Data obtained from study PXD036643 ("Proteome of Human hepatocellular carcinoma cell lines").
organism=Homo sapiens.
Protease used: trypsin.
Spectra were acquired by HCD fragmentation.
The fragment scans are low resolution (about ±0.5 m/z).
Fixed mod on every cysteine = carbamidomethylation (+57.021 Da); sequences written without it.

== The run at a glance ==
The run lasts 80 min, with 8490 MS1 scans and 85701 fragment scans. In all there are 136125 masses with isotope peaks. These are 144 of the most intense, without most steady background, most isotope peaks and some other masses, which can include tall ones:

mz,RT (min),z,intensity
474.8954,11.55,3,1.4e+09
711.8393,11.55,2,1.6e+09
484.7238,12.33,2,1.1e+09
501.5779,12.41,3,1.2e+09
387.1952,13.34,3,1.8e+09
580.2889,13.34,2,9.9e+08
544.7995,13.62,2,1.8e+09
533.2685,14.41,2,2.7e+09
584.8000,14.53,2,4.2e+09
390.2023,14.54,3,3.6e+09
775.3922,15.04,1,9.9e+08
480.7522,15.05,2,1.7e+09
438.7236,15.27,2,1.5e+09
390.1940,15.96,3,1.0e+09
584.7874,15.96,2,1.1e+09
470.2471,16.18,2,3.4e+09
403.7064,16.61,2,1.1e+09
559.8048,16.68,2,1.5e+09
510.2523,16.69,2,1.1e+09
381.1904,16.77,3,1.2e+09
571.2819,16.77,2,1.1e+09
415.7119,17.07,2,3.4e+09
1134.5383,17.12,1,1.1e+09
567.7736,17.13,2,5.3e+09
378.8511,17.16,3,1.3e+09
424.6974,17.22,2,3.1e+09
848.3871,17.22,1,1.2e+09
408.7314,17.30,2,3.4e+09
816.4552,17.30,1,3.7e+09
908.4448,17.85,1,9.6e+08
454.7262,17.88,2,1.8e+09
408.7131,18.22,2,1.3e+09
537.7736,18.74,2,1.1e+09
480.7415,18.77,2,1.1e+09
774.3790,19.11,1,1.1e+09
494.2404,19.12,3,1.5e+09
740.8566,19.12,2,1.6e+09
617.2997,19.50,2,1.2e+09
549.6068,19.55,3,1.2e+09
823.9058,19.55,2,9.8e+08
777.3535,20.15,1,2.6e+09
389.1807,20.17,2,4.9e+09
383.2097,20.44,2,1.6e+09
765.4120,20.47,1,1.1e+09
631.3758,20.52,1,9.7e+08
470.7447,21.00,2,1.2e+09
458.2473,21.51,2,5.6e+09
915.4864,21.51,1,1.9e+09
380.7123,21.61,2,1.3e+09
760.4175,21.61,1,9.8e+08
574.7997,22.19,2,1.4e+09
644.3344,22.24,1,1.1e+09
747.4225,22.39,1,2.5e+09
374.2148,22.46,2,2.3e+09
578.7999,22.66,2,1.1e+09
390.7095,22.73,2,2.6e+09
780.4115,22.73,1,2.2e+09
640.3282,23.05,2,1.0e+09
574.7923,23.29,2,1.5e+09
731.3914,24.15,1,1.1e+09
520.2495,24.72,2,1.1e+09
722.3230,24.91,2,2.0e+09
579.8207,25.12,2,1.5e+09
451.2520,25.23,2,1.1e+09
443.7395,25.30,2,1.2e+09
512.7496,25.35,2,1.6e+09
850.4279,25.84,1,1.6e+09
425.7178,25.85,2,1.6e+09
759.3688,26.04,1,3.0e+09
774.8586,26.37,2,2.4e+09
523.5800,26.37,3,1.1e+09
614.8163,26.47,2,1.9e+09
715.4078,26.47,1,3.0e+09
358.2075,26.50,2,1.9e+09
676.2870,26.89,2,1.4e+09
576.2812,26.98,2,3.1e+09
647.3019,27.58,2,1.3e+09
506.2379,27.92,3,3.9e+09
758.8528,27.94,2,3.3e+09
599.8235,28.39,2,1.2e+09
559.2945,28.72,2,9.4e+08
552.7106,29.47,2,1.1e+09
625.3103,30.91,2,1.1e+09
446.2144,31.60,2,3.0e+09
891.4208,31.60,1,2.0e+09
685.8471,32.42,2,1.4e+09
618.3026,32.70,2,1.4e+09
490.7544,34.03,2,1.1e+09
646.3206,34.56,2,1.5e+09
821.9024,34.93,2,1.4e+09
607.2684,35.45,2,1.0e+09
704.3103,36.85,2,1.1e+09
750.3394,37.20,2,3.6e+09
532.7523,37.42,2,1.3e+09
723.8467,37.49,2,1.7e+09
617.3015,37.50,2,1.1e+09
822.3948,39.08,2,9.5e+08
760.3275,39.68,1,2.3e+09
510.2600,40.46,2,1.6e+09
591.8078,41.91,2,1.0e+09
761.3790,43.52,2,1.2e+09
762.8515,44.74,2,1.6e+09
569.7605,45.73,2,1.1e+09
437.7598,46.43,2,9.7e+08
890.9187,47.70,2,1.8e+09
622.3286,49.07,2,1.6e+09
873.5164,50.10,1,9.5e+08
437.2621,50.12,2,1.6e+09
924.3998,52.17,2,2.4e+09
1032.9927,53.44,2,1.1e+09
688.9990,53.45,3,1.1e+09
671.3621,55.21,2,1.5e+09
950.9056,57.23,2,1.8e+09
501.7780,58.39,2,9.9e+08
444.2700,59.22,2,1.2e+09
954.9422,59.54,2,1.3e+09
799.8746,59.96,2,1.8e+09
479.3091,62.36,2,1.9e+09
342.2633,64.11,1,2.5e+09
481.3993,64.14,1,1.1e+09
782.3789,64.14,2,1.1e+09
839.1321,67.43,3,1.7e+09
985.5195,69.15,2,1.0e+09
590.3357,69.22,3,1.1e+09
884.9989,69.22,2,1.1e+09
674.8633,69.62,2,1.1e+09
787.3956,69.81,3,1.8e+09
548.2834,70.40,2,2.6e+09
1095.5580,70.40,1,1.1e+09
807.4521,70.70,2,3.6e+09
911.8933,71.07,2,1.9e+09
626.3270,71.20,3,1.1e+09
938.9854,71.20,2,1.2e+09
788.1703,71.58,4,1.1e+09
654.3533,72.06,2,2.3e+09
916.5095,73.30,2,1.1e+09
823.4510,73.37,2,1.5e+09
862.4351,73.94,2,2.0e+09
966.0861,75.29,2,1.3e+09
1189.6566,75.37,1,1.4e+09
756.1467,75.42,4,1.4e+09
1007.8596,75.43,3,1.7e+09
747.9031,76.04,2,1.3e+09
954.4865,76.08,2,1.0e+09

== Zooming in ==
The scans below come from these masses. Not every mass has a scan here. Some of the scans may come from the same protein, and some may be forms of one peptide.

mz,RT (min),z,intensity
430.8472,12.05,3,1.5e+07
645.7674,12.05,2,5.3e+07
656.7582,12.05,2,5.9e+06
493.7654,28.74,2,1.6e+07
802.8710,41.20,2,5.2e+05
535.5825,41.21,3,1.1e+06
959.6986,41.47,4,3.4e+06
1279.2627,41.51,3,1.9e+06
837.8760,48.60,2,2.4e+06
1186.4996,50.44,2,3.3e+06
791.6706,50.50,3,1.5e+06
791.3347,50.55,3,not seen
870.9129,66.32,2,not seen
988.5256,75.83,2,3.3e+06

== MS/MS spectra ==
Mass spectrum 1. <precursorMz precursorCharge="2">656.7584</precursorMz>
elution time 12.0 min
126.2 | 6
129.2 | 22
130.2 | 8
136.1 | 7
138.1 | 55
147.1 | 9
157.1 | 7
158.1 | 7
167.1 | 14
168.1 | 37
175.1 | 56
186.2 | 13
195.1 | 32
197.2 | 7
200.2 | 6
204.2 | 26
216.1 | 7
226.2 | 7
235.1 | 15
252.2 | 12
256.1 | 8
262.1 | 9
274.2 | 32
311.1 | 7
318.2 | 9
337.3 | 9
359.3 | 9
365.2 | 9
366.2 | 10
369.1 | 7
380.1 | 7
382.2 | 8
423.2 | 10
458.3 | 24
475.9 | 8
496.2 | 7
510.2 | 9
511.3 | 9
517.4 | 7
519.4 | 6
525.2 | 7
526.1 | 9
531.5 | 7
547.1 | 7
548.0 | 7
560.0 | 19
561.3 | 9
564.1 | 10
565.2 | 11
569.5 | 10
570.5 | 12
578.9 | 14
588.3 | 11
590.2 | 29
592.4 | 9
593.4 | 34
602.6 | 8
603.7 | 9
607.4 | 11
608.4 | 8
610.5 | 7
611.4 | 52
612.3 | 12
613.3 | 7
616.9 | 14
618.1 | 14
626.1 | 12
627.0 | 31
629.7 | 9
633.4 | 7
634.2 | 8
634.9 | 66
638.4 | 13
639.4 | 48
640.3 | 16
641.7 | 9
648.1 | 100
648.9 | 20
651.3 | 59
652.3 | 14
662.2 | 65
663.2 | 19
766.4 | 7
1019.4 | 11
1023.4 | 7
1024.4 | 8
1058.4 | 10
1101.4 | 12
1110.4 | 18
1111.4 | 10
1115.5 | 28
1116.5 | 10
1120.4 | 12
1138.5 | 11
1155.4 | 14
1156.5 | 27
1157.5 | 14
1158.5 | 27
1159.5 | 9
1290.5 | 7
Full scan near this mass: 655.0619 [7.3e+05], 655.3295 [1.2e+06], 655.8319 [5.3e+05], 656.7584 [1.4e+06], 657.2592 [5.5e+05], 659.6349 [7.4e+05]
Candidate peptides:
- HGGICDCQTSR and a sodium ion in place of a proton (+21.982 Da), position not fixed by the fragments: 90%
From: Mitochondrial-processing peptidase subunit alpha (PMPCA, Q10713)
Annotated peaks:
648.1,parent-H2O++
662.2,b6
651.3,y5
175.1,y1
195.1,b2
1158.5,y10-NH3
663.2,b6 13C
652.3,y5 13C
167.1,a2
1101.4,y9-NH3
1120.4,b10-H2O
252.2,b3
1138.5,b10
588.3,y10++
365.2,b4
1159.5,y10-NH3 13C
262.1,y2
337.3,a4
157.1,y1-H2O
633.4,y5-H2O
525.2,b5
1023.4,a9

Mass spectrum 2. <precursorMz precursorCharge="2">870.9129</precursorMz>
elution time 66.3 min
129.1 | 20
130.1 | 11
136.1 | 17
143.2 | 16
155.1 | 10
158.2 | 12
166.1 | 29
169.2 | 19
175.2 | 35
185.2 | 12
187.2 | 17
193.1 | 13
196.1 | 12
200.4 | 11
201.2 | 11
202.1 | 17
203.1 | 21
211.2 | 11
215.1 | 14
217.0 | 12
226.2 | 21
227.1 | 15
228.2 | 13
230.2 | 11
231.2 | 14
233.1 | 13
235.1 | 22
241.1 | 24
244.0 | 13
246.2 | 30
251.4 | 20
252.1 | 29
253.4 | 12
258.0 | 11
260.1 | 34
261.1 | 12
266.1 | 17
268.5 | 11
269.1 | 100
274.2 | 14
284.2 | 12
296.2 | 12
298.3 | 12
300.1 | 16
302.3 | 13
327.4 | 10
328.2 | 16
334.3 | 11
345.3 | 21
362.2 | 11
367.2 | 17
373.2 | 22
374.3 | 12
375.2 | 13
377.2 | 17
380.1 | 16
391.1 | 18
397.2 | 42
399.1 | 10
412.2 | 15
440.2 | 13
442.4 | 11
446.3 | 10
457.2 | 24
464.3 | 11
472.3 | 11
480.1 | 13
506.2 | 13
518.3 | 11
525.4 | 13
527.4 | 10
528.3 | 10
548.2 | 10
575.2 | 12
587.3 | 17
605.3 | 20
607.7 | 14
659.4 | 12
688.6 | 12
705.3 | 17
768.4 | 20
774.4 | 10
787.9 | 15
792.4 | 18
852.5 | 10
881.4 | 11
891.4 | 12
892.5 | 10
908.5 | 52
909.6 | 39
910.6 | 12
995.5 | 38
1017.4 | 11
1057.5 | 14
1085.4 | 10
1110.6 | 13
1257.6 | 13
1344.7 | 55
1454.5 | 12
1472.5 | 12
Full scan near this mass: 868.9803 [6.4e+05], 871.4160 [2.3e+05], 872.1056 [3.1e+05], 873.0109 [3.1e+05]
Candidate peptides:
- MHQSFDNLYSMVLR: 99%
From: Armadillo-like helical domain-containing protein 3 (ARMH3, Q5T2E6)
Annotated peaks:
269.1,b2
1344.7,y11
397.2,b3
995.5,y8
175.2,y1
241.1,a2
768.4,y6
605.3,y5
136.1,Imm-Y
587.3,y5-H2O
1110.6,y9
1257.6,y10
518.3,y4
881.4,y7

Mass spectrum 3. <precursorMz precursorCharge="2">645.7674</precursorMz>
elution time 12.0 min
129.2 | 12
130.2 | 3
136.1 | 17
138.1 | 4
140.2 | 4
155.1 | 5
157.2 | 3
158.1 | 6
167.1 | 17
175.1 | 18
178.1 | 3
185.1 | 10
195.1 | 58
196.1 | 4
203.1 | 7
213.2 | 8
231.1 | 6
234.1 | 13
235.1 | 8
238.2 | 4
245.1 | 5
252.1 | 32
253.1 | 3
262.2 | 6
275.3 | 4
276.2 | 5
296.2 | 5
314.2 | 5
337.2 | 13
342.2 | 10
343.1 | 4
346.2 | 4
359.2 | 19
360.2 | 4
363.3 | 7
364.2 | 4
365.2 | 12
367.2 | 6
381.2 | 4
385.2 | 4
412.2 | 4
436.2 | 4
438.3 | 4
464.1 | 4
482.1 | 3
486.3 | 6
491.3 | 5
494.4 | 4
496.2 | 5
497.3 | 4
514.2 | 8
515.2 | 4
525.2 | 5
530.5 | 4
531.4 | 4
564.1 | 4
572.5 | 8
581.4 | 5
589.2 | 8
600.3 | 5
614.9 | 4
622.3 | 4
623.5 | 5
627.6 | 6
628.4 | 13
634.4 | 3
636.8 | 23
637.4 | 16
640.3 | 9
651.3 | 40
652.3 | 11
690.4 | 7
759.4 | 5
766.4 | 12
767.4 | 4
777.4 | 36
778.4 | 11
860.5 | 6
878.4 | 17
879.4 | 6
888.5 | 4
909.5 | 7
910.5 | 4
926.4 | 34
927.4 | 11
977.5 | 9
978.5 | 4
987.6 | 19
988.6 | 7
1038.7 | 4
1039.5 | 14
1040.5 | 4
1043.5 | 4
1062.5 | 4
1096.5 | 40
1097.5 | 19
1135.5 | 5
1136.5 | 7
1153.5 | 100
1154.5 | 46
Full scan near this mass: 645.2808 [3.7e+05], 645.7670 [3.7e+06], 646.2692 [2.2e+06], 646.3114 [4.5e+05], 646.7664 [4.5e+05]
Compared with scan 1, the neutral mass is about 21.98 Da lighter. Shared peaks include scan 1's b2, b3, b4, b5, y1, y2 and y5. Moved by the same mass: that scan's b6 to 640.3.
Candidate peptides:
- HGGICDCQTSR: 99%
From: Mitochondrial-processing peptidase subunit alpha (PMPCA, Q10713)
Annotated peaks:
1153.5,y10
195.1,b2
1154.5,y10 13C
1096.5,y9
651.3,y5
926.4,y7
252.1,b3
636.8,parent-H2O++
1097.5,y9 13C
175.1,y1
167.1,a2
1039.5,y8
337.2,a4
234.1,b3-H2O
766.4,y6
365.2,b4
927.4,y7 13C
652.3,y5 13C
640.3,b6
1136.5,y10-NH3
363.3,y3
158.1,y1-NH3
262.2,y2
1135.5,y10-H2O
245.1,y2-NH3
525.2,b5
491.3,y4
1040.5,y8 13C
767.4,y6 13C
622.3,b6-H2O
346.2,y3-NH3
157.2,y1-H2O
634.4,y5-NH3

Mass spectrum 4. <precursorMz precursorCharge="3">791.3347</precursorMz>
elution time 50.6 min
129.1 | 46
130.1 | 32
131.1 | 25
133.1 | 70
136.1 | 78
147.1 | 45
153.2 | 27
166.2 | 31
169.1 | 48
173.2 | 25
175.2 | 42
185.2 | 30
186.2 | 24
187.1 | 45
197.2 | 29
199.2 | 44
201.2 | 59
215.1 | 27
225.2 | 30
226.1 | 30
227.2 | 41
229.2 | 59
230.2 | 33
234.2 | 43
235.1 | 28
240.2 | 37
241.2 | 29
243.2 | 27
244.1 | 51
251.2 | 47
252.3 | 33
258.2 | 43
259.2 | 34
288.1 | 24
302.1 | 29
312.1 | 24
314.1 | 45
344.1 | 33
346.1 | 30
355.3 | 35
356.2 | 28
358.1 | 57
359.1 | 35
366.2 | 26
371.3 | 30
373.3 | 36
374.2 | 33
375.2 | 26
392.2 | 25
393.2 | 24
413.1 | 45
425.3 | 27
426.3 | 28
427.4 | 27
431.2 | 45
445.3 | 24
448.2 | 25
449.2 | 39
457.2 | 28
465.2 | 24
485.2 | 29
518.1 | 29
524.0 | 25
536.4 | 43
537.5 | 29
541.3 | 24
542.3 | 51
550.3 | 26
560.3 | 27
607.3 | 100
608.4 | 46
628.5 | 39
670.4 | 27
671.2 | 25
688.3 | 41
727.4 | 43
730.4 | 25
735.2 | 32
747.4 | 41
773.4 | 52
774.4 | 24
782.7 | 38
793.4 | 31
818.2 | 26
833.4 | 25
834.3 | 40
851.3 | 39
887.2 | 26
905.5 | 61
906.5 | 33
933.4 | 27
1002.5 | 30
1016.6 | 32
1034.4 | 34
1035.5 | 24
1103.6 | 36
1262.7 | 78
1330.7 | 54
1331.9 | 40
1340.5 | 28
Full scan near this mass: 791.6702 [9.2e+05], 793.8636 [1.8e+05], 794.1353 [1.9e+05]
Candidate peptides:
- QEDGEEYVCPMELGQASGSASK: 99%
From: Liprin-beta-1 (PPFIBP1, Q86W92)
Annotated peaks:
607.3,y7
136.1,Imm-Y
1262.7,y13
905.5,y10
608.4,y7 13C
147.1,y1
536.4,y6
258.2,b2
234.2,y2
688.3,b6
449.2,y5
851.3,b7
373.3,b3
1034.4,b19++ or y11
906.5,y10 13C
225.2,y5++
518.1,y11++
426.3,b7++
153.2,y3++
933.4,b8-NH3
392.2,y4
833.4,b7-H2O
541.3,b5-H2O

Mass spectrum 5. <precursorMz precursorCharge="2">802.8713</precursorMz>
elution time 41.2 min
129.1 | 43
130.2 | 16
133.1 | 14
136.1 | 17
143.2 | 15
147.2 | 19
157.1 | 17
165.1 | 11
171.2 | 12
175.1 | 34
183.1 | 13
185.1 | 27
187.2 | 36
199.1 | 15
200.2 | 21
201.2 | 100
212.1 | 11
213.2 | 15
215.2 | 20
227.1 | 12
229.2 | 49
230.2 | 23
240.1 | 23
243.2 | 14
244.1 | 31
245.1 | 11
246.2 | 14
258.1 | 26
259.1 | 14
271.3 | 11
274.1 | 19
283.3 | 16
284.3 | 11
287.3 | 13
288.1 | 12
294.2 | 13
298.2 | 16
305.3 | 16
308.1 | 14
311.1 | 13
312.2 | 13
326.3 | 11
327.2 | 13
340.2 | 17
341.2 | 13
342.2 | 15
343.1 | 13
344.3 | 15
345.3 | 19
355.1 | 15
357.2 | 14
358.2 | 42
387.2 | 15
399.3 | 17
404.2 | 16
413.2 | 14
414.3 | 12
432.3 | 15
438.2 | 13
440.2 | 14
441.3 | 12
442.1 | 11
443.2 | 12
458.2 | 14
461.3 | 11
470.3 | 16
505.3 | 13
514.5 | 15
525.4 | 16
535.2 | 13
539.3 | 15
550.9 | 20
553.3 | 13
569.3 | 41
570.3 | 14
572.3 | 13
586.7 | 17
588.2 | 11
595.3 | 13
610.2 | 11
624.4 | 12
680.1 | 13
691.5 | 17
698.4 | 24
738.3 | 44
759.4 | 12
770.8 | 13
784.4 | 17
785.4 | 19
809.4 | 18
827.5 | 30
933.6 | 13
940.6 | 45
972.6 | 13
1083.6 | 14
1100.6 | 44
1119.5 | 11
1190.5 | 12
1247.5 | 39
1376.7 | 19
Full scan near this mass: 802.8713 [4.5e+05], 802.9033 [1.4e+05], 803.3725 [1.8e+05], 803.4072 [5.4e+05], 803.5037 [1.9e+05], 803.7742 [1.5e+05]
Candidate peptides:
- DLEFCLEEHREK: 99%
From: Liprin-beta-1 (PPFIBP1, Q86W92)
Annotated peaks:
201.2,a2
229.2,b2
940.6,y7
1100.6,y8
129.1,y1-H2O
358.2,b3
569.3,y4
1247.5,y9
827.5,y6
698.4,y5
550.9,y8++
1376.7,y10
147.2,y1
809.4,y6-H2O
340.2,b3-H2O
432.3,y3
570.3,y4 13C
1083.6,y8-NH3
505.3,b4
624.4,y9++

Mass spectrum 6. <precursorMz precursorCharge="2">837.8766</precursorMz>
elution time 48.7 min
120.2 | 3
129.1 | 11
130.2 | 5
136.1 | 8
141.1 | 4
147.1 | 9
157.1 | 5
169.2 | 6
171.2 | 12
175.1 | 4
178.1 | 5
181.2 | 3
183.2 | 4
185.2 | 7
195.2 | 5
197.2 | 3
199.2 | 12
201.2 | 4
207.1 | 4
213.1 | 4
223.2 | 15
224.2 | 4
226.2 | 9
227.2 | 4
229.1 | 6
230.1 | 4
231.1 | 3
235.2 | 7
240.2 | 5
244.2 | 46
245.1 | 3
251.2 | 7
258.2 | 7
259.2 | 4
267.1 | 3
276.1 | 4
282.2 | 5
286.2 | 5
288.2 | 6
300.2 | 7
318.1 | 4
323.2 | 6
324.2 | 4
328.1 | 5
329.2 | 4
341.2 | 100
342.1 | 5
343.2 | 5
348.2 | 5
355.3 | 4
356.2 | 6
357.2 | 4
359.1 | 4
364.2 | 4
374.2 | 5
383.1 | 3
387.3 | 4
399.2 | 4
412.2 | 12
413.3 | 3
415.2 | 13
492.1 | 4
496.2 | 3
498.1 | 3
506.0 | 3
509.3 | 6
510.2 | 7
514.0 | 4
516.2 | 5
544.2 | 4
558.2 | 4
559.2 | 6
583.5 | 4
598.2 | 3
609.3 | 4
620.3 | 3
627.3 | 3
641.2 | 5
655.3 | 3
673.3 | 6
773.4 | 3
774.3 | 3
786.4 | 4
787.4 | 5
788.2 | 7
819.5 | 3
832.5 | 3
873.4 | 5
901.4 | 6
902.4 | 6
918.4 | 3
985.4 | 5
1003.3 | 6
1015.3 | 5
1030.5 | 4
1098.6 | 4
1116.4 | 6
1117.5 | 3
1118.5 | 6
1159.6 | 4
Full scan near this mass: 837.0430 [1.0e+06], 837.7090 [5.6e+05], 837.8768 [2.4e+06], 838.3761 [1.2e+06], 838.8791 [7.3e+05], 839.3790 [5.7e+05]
Candidate peptides:
- TPSDDEEDNLFAPPK: 99%
From: WASH complex subunit 2A (WASHC2A, Q641Q2) (or a close relative)
Annotated peaks:
341.2,y3
244.2,y2
412.2,y4
199.2,b2
171.2,a2
129.1,y1-H2O
147.1,y1
226.2,y2-H2O
258.2,a3
559.2,y5
901.4,y8
323.2,y3-H2O
1116.4,b10
1003.3,b9
516.2,b5
985.4,b9-H2O
286.2,b3
786.4,y7
1159.6,y10
1030.5,y9
1117.5,b10 13C
181.2,b2-H2O
413.3,y4 13C
383.1,b4-H2O
627.3,b6-H2O
498.1,b5-H2O

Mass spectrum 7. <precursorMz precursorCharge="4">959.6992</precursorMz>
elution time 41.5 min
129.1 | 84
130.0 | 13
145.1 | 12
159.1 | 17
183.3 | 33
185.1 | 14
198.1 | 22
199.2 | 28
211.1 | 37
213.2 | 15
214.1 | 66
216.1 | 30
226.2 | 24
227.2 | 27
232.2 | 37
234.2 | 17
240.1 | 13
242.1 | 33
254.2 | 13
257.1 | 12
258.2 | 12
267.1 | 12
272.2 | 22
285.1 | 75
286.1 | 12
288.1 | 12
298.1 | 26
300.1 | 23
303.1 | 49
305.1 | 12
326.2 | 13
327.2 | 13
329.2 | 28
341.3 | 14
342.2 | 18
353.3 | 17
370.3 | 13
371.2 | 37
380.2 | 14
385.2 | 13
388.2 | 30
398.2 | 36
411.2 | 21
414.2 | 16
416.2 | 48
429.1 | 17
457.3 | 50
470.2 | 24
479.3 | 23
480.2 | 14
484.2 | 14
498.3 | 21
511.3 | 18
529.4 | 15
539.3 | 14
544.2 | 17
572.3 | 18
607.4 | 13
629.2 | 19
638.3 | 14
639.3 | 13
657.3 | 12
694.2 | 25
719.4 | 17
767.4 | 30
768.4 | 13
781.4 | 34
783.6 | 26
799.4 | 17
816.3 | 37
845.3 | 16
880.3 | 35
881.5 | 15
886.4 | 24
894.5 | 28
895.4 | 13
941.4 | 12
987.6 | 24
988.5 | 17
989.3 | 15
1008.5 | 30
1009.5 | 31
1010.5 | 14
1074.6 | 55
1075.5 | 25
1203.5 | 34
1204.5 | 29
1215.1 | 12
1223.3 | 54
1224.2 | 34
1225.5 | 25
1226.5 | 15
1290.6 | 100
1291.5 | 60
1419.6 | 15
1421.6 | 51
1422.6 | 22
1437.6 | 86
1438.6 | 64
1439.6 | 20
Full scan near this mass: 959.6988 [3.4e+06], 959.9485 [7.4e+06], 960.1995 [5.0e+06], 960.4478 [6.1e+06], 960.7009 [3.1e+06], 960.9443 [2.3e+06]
Candidate peptides:
- SGSALLQSQSSTEDPKDEPAELKPDSEDLSSQSSASK: 99%
From: E3 ubiquitin-protein ligase BRE1A (RNF20, Q5VTR2)
Annotated peaks:
1437.6,y14
129.1,y1-H2O
285.1,b4-H2O
214.1,b3-H2O
1438.6,y14 13C
1223.3,y23++
303.1,b4
416.2,b5
232.2,b3
398.2,b5-H2O
781.4,y8
1009.5,y10
894.5,y9
783.6,y15++ or y22+++
694.2,y7
1225.5,y12
479.3,y5
719.4,y14++
234.2,y2
1226.5,y12 13C
529.4,b6
1010.5,y10 13C
240.1,y5++
607.4,y6
895.4,y9 13C
657.3,b7
288.1,y3-NH3
145.1,b2
305.1,y3

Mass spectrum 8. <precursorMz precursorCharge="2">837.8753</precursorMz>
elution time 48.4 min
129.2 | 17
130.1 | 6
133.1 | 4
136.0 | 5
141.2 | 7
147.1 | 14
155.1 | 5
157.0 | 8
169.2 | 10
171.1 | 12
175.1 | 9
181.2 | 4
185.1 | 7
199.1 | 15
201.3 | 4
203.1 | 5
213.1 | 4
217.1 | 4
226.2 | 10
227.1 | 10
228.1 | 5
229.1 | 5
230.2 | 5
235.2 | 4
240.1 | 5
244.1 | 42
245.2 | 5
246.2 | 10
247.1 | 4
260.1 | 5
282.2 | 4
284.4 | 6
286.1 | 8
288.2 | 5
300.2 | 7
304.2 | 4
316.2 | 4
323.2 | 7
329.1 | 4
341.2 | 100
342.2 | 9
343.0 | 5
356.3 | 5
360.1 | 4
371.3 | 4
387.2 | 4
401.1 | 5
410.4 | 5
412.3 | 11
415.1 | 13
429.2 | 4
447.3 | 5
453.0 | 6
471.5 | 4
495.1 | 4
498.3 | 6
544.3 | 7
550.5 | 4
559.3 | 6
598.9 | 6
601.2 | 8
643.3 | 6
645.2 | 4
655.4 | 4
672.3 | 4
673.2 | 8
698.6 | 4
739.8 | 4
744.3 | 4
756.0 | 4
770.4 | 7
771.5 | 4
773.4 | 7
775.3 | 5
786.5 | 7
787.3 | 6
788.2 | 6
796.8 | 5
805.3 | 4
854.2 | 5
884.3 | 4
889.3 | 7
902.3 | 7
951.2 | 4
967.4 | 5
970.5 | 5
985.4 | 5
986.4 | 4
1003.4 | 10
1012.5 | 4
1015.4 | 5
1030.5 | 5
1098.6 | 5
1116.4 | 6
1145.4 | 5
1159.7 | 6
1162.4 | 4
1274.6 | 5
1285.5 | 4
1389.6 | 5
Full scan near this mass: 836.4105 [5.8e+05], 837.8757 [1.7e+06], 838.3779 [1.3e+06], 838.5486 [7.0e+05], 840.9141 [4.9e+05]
The same precursor as scan 6 and at about the same time. Recurring here: that scan's b10, y1, y2, y3, y4, y5, y7 and y9.
Candidate peptides:
- TPSDDEEDNLFAPPK: 99%
From: WASH complex subunit 2A (WASHC2A, Q641Q2) (or a close relative)
Annotated peaks:
341.2,y3
244.1,y2
129.2,y1-H2O
199.1,b2
147.1,y1
171.1,a2
412.3,y4
227.1,y2-NH3
1003.4,b9
226.2,y2-H2O
286.1,b3
786.5,y7
889.3,b8
559.3,y5
1116.4,b10
1274.6,y11
1030.5,y9
985.4,b9-H2O
1389.6,y12
1012.5,y9-H2O
655.4,y6-NH3
181.2,b2-H2O

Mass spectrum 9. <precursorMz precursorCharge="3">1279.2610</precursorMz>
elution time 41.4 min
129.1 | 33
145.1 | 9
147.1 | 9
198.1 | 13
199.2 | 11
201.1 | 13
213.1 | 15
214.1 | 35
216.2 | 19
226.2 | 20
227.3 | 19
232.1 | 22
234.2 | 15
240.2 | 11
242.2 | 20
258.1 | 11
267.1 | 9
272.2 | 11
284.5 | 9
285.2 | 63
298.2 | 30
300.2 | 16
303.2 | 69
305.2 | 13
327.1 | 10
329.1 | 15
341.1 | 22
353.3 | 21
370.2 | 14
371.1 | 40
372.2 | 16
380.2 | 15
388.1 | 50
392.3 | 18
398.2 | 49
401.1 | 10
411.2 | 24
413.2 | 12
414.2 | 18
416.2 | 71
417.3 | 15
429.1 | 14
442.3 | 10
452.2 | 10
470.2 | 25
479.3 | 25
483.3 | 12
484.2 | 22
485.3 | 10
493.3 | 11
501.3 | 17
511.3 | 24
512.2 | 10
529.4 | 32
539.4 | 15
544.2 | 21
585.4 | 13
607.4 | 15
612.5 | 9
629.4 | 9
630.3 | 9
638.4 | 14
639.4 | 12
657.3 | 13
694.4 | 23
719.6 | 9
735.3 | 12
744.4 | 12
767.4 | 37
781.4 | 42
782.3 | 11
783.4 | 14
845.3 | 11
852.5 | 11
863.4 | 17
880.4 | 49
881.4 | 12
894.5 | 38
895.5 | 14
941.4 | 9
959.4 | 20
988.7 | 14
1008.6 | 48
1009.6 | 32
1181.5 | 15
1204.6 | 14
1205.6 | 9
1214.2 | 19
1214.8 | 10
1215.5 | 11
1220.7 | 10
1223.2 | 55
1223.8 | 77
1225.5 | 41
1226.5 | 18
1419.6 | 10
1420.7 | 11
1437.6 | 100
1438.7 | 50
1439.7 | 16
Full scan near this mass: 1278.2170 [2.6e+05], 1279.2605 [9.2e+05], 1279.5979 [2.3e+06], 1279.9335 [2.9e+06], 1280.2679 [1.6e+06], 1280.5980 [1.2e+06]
The same neutral mass as scan 7, in a different charge state and at about the same time. The peaks in common include that scan's y6, y7, y8, y9, y12, y14, y14++ and y23++.
Candidate peptides:
- SGSALLQSQSSTEDPKDEPAELKPDSEDLSSQSSASK: 99%
From: E3 ubiquitin-protein ligase BRE1A (RNF20, Q5VTR2)
Annotated peaks:
1437.6,y14
416.2,b5
303.2,b4
285.2,b4-H2O
1223.2,y23++
1438.7,y14 13C
398.2,b5-H2O
781.4,y8
1225.5,y12
894.5,y9
214.1,b3-H2O
129.1,y1-H2O
529.4,b6
479.3,y5
511.3,b6-H2O
694.4,y7
232.1,b3
959.4,b10
392.3,y4
1226.5,y12 13C
501.3,a6
417.3,b5 13C
607.4,y6
234.2,y2
783.4,y15++ or y22+++
895.5,y9 13C
988.7,y19++
305.2,y3
657.3,b7
744.4,b8
240.2,y5++
782.3,y8 13C
1420.7,y14-NH3
1419.6,y14-H2O
512.2,b6-H2O 13C
629.4,a7
719.6,y14++
147.1,y1
145.1,b2

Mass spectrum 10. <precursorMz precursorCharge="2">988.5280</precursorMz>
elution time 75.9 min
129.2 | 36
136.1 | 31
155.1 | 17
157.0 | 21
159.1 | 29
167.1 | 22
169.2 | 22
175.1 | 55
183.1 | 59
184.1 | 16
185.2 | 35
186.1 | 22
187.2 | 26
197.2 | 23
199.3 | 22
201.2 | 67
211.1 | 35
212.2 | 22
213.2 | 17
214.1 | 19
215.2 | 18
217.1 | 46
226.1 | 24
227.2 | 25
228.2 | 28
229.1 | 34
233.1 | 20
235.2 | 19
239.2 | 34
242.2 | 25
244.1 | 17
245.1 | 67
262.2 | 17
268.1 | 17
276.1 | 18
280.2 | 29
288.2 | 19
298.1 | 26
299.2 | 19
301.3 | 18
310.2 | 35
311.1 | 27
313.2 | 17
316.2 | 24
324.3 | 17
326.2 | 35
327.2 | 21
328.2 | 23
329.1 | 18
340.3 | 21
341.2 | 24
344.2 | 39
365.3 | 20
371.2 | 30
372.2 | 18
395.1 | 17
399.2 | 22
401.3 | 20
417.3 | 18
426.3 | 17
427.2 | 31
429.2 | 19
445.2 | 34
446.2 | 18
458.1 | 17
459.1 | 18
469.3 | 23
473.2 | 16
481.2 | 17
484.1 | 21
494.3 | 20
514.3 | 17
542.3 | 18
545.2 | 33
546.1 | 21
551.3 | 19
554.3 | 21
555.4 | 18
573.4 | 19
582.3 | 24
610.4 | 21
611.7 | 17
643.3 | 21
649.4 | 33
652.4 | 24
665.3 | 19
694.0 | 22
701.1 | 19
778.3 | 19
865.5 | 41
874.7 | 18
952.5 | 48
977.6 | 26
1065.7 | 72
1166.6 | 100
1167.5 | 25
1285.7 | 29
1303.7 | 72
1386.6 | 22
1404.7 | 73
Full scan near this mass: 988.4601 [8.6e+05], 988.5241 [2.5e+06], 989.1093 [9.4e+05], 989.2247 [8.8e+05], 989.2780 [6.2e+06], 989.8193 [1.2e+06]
Candidate peptides:
- DLPFVTHTLSSEFTILR: 99%
From: Cytosolic arginine sensor for mTORC1 subunit 2 (CASTOR2, A6NHX0)
Annotated peaks:
1166.6,y10
1404.7,y12
1303.7,y11
1065.7,y9
201.2,a2
175.1,y1
952.5,y8
865.5,y7
211.1,b2-H2O
326.2,b3
229.1,b2
649.4,y5
1285.7,y11-H2O
298.1,a3
1167.5,y10 13C
652.4,y11++
554.3,b5-H2O
401.3,y3
778.3,y6
288.2,y2
874.7,y15++
473.2,b4

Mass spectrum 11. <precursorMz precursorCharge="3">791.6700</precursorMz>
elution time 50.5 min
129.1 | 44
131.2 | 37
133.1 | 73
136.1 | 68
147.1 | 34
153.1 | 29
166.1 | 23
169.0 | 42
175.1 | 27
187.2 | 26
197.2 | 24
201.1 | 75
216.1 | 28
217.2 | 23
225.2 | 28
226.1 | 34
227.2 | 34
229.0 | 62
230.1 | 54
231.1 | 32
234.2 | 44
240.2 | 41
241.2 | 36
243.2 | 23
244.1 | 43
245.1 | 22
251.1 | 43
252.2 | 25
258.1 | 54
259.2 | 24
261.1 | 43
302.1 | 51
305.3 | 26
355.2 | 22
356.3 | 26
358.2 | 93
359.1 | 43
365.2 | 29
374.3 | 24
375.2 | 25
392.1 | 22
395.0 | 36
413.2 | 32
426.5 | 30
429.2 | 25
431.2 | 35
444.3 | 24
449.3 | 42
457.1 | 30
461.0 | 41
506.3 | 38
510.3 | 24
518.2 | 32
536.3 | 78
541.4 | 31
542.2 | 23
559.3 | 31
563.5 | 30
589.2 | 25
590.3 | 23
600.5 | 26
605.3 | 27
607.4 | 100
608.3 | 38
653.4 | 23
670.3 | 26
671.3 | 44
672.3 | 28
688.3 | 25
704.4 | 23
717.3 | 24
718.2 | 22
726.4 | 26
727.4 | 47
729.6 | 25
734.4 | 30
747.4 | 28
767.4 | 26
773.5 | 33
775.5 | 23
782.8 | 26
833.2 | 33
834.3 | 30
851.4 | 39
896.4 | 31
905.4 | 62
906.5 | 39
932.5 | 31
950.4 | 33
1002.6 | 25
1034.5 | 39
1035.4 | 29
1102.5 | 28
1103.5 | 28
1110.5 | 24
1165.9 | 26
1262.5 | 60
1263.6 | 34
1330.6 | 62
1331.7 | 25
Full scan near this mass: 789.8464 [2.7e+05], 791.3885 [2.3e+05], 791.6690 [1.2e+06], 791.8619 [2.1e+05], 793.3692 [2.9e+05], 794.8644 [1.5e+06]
Candidate peptides:
- QEDGEEYVCPMELGQASGSASK picked at isotope +1: 99%
From: Liprin-beta-1 (PPFIBP1, Q86W92)
Annotated peaks:
607.4,y7
536.3,y6
136.1,Imm-Y
905.4,y10
1262.5,y13
258.1,b2
234.2,y2
449.3,y5
240.2,b2-H2O
906.5,y10 13C
1034.5,b19++ or y11
851.4,b7
608.3,y7 13C
1263.6,y13 13C
147.1,y1
950.4,b8
518.2,y11++
559.3,b5
734.4,b12++
153.1,y3++
225.2,y5++
305.3,y3
688.3,b6
375.2,y4-NH3
717.3,y8-H2O
374.3,y4-H2O
1110.5,b9
355.2,b3-H2O
392.1,y4

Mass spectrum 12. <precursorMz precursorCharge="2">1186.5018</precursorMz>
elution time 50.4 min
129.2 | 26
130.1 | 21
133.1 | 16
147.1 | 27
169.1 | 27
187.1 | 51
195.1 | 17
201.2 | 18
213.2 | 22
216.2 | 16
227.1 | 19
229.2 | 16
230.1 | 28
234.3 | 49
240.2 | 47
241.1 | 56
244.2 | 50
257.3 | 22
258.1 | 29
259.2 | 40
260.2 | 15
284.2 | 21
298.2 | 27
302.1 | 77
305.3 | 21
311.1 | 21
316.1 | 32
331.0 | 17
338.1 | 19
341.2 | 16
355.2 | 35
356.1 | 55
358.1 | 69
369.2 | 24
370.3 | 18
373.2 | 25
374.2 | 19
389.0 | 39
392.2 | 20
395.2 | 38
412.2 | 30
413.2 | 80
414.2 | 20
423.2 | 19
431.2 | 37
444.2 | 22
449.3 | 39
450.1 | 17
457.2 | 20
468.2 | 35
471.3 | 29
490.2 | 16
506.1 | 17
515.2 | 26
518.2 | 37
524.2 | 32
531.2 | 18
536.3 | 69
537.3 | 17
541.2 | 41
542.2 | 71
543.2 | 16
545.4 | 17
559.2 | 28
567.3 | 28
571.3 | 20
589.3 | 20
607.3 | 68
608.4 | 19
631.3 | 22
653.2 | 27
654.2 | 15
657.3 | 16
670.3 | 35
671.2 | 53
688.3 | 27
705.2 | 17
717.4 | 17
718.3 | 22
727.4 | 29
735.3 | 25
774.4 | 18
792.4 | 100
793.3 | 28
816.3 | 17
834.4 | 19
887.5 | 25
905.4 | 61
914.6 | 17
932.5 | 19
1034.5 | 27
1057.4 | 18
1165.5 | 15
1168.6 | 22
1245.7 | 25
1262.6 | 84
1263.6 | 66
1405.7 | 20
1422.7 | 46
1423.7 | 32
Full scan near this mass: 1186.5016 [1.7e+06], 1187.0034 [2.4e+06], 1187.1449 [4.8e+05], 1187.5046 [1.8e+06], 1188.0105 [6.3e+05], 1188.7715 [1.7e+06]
The same neutral mass as scan 4, at another charge and at about the same time. Shared peaks include that scan's y1, y2, y4, y5, y6, y7, y10 and y13.
Candidate peptides:
- QEDGEEYVCPMELGQASGSASK: 99%
From: Liprin-beta-1 (PPFIBP1, Q86W92)
Annotated peaks:
792.4,y9
1262.6,y13
413.2,b4-NH3
542.2,b5-NH3
536.3,y6
607.3,y7
1263.6,y13 13C
905.4,y10
241.1,b2-NH3
356.1,b3-NH3
671.2,b6-NH3
234.3,y2
240.2,b2-H2O
1422.7,y14
541.2,b5-H2O
449.3,y5
670.3,b6-H2O
355.2,b3-H2O
1423.7,y14 13C
412.2,b4-H2O
258.1,b2
793.3,y9 13C
230.1,a2
559.2,b5
688.3,b6
147.1,y1
1034.5,y11
129.2,y1-H2O
887.5,y10-H2O
373.2,b3
735.3,y8
718.3,y8-NH3
305.3,y3
1405.7,y14-NH3
414.2,b4-NH3 13C
589.3,y7-H2O
392.2,y4
608.4,y7 13C
531.2,a5
774.4,y9-H2O
717.4,y8-H2O
537.3,y6 13C
543.2,b5-NH3 13C
216.2,y2-H2O
1165.5,y12

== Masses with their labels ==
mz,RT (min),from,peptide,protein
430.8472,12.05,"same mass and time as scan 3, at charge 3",HGGICDCQTSR,PMPCA
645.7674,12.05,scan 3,HGGICDCQTSR,PMPCA
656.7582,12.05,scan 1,"HGGICDCQTSR, carrying a sodium ion in place of a proton (+21.982 Da) at an undetermined site",PMPCA
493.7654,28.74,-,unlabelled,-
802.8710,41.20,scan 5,DLEFCLEEHREK,PPFIBP1
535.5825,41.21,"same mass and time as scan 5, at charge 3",DLEFCLEEHREK,PPFIBP1
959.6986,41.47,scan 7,SGSALLQSQSSTEDPKDEPAELKPDSEDLSSQSSASK,RNF20
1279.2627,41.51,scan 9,SGSALLQSQSSTEDPKDEPAELKPDSEDLSSQSSASK,RNF20
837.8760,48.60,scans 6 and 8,TPSDDEEDNLFAPPK,WASHC2A (or a close relative)
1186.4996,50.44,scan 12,QEDGEEYVCPMELGQASGSASK,PPFIBP1
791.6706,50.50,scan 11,QEDGEEYVCPMELGQASGSASK picked at isotope +1,PPFIBP1
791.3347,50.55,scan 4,QEDGEEYVCPMELGQASGSASK,PPFIBP1
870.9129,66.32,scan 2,MHQSFDNLYSMVLR,ARMH3
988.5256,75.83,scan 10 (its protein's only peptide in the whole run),DLPFVTHTLSSEFTILR,CASTOR2 (rests on one peptide)

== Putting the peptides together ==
- Scans 4, 5, 11 and 12: 2 peptides of Liprin-beta-1 (PPFIBP1, Q86W92). These scans cover residues 136-147 and 918-939 of its 1011 residues.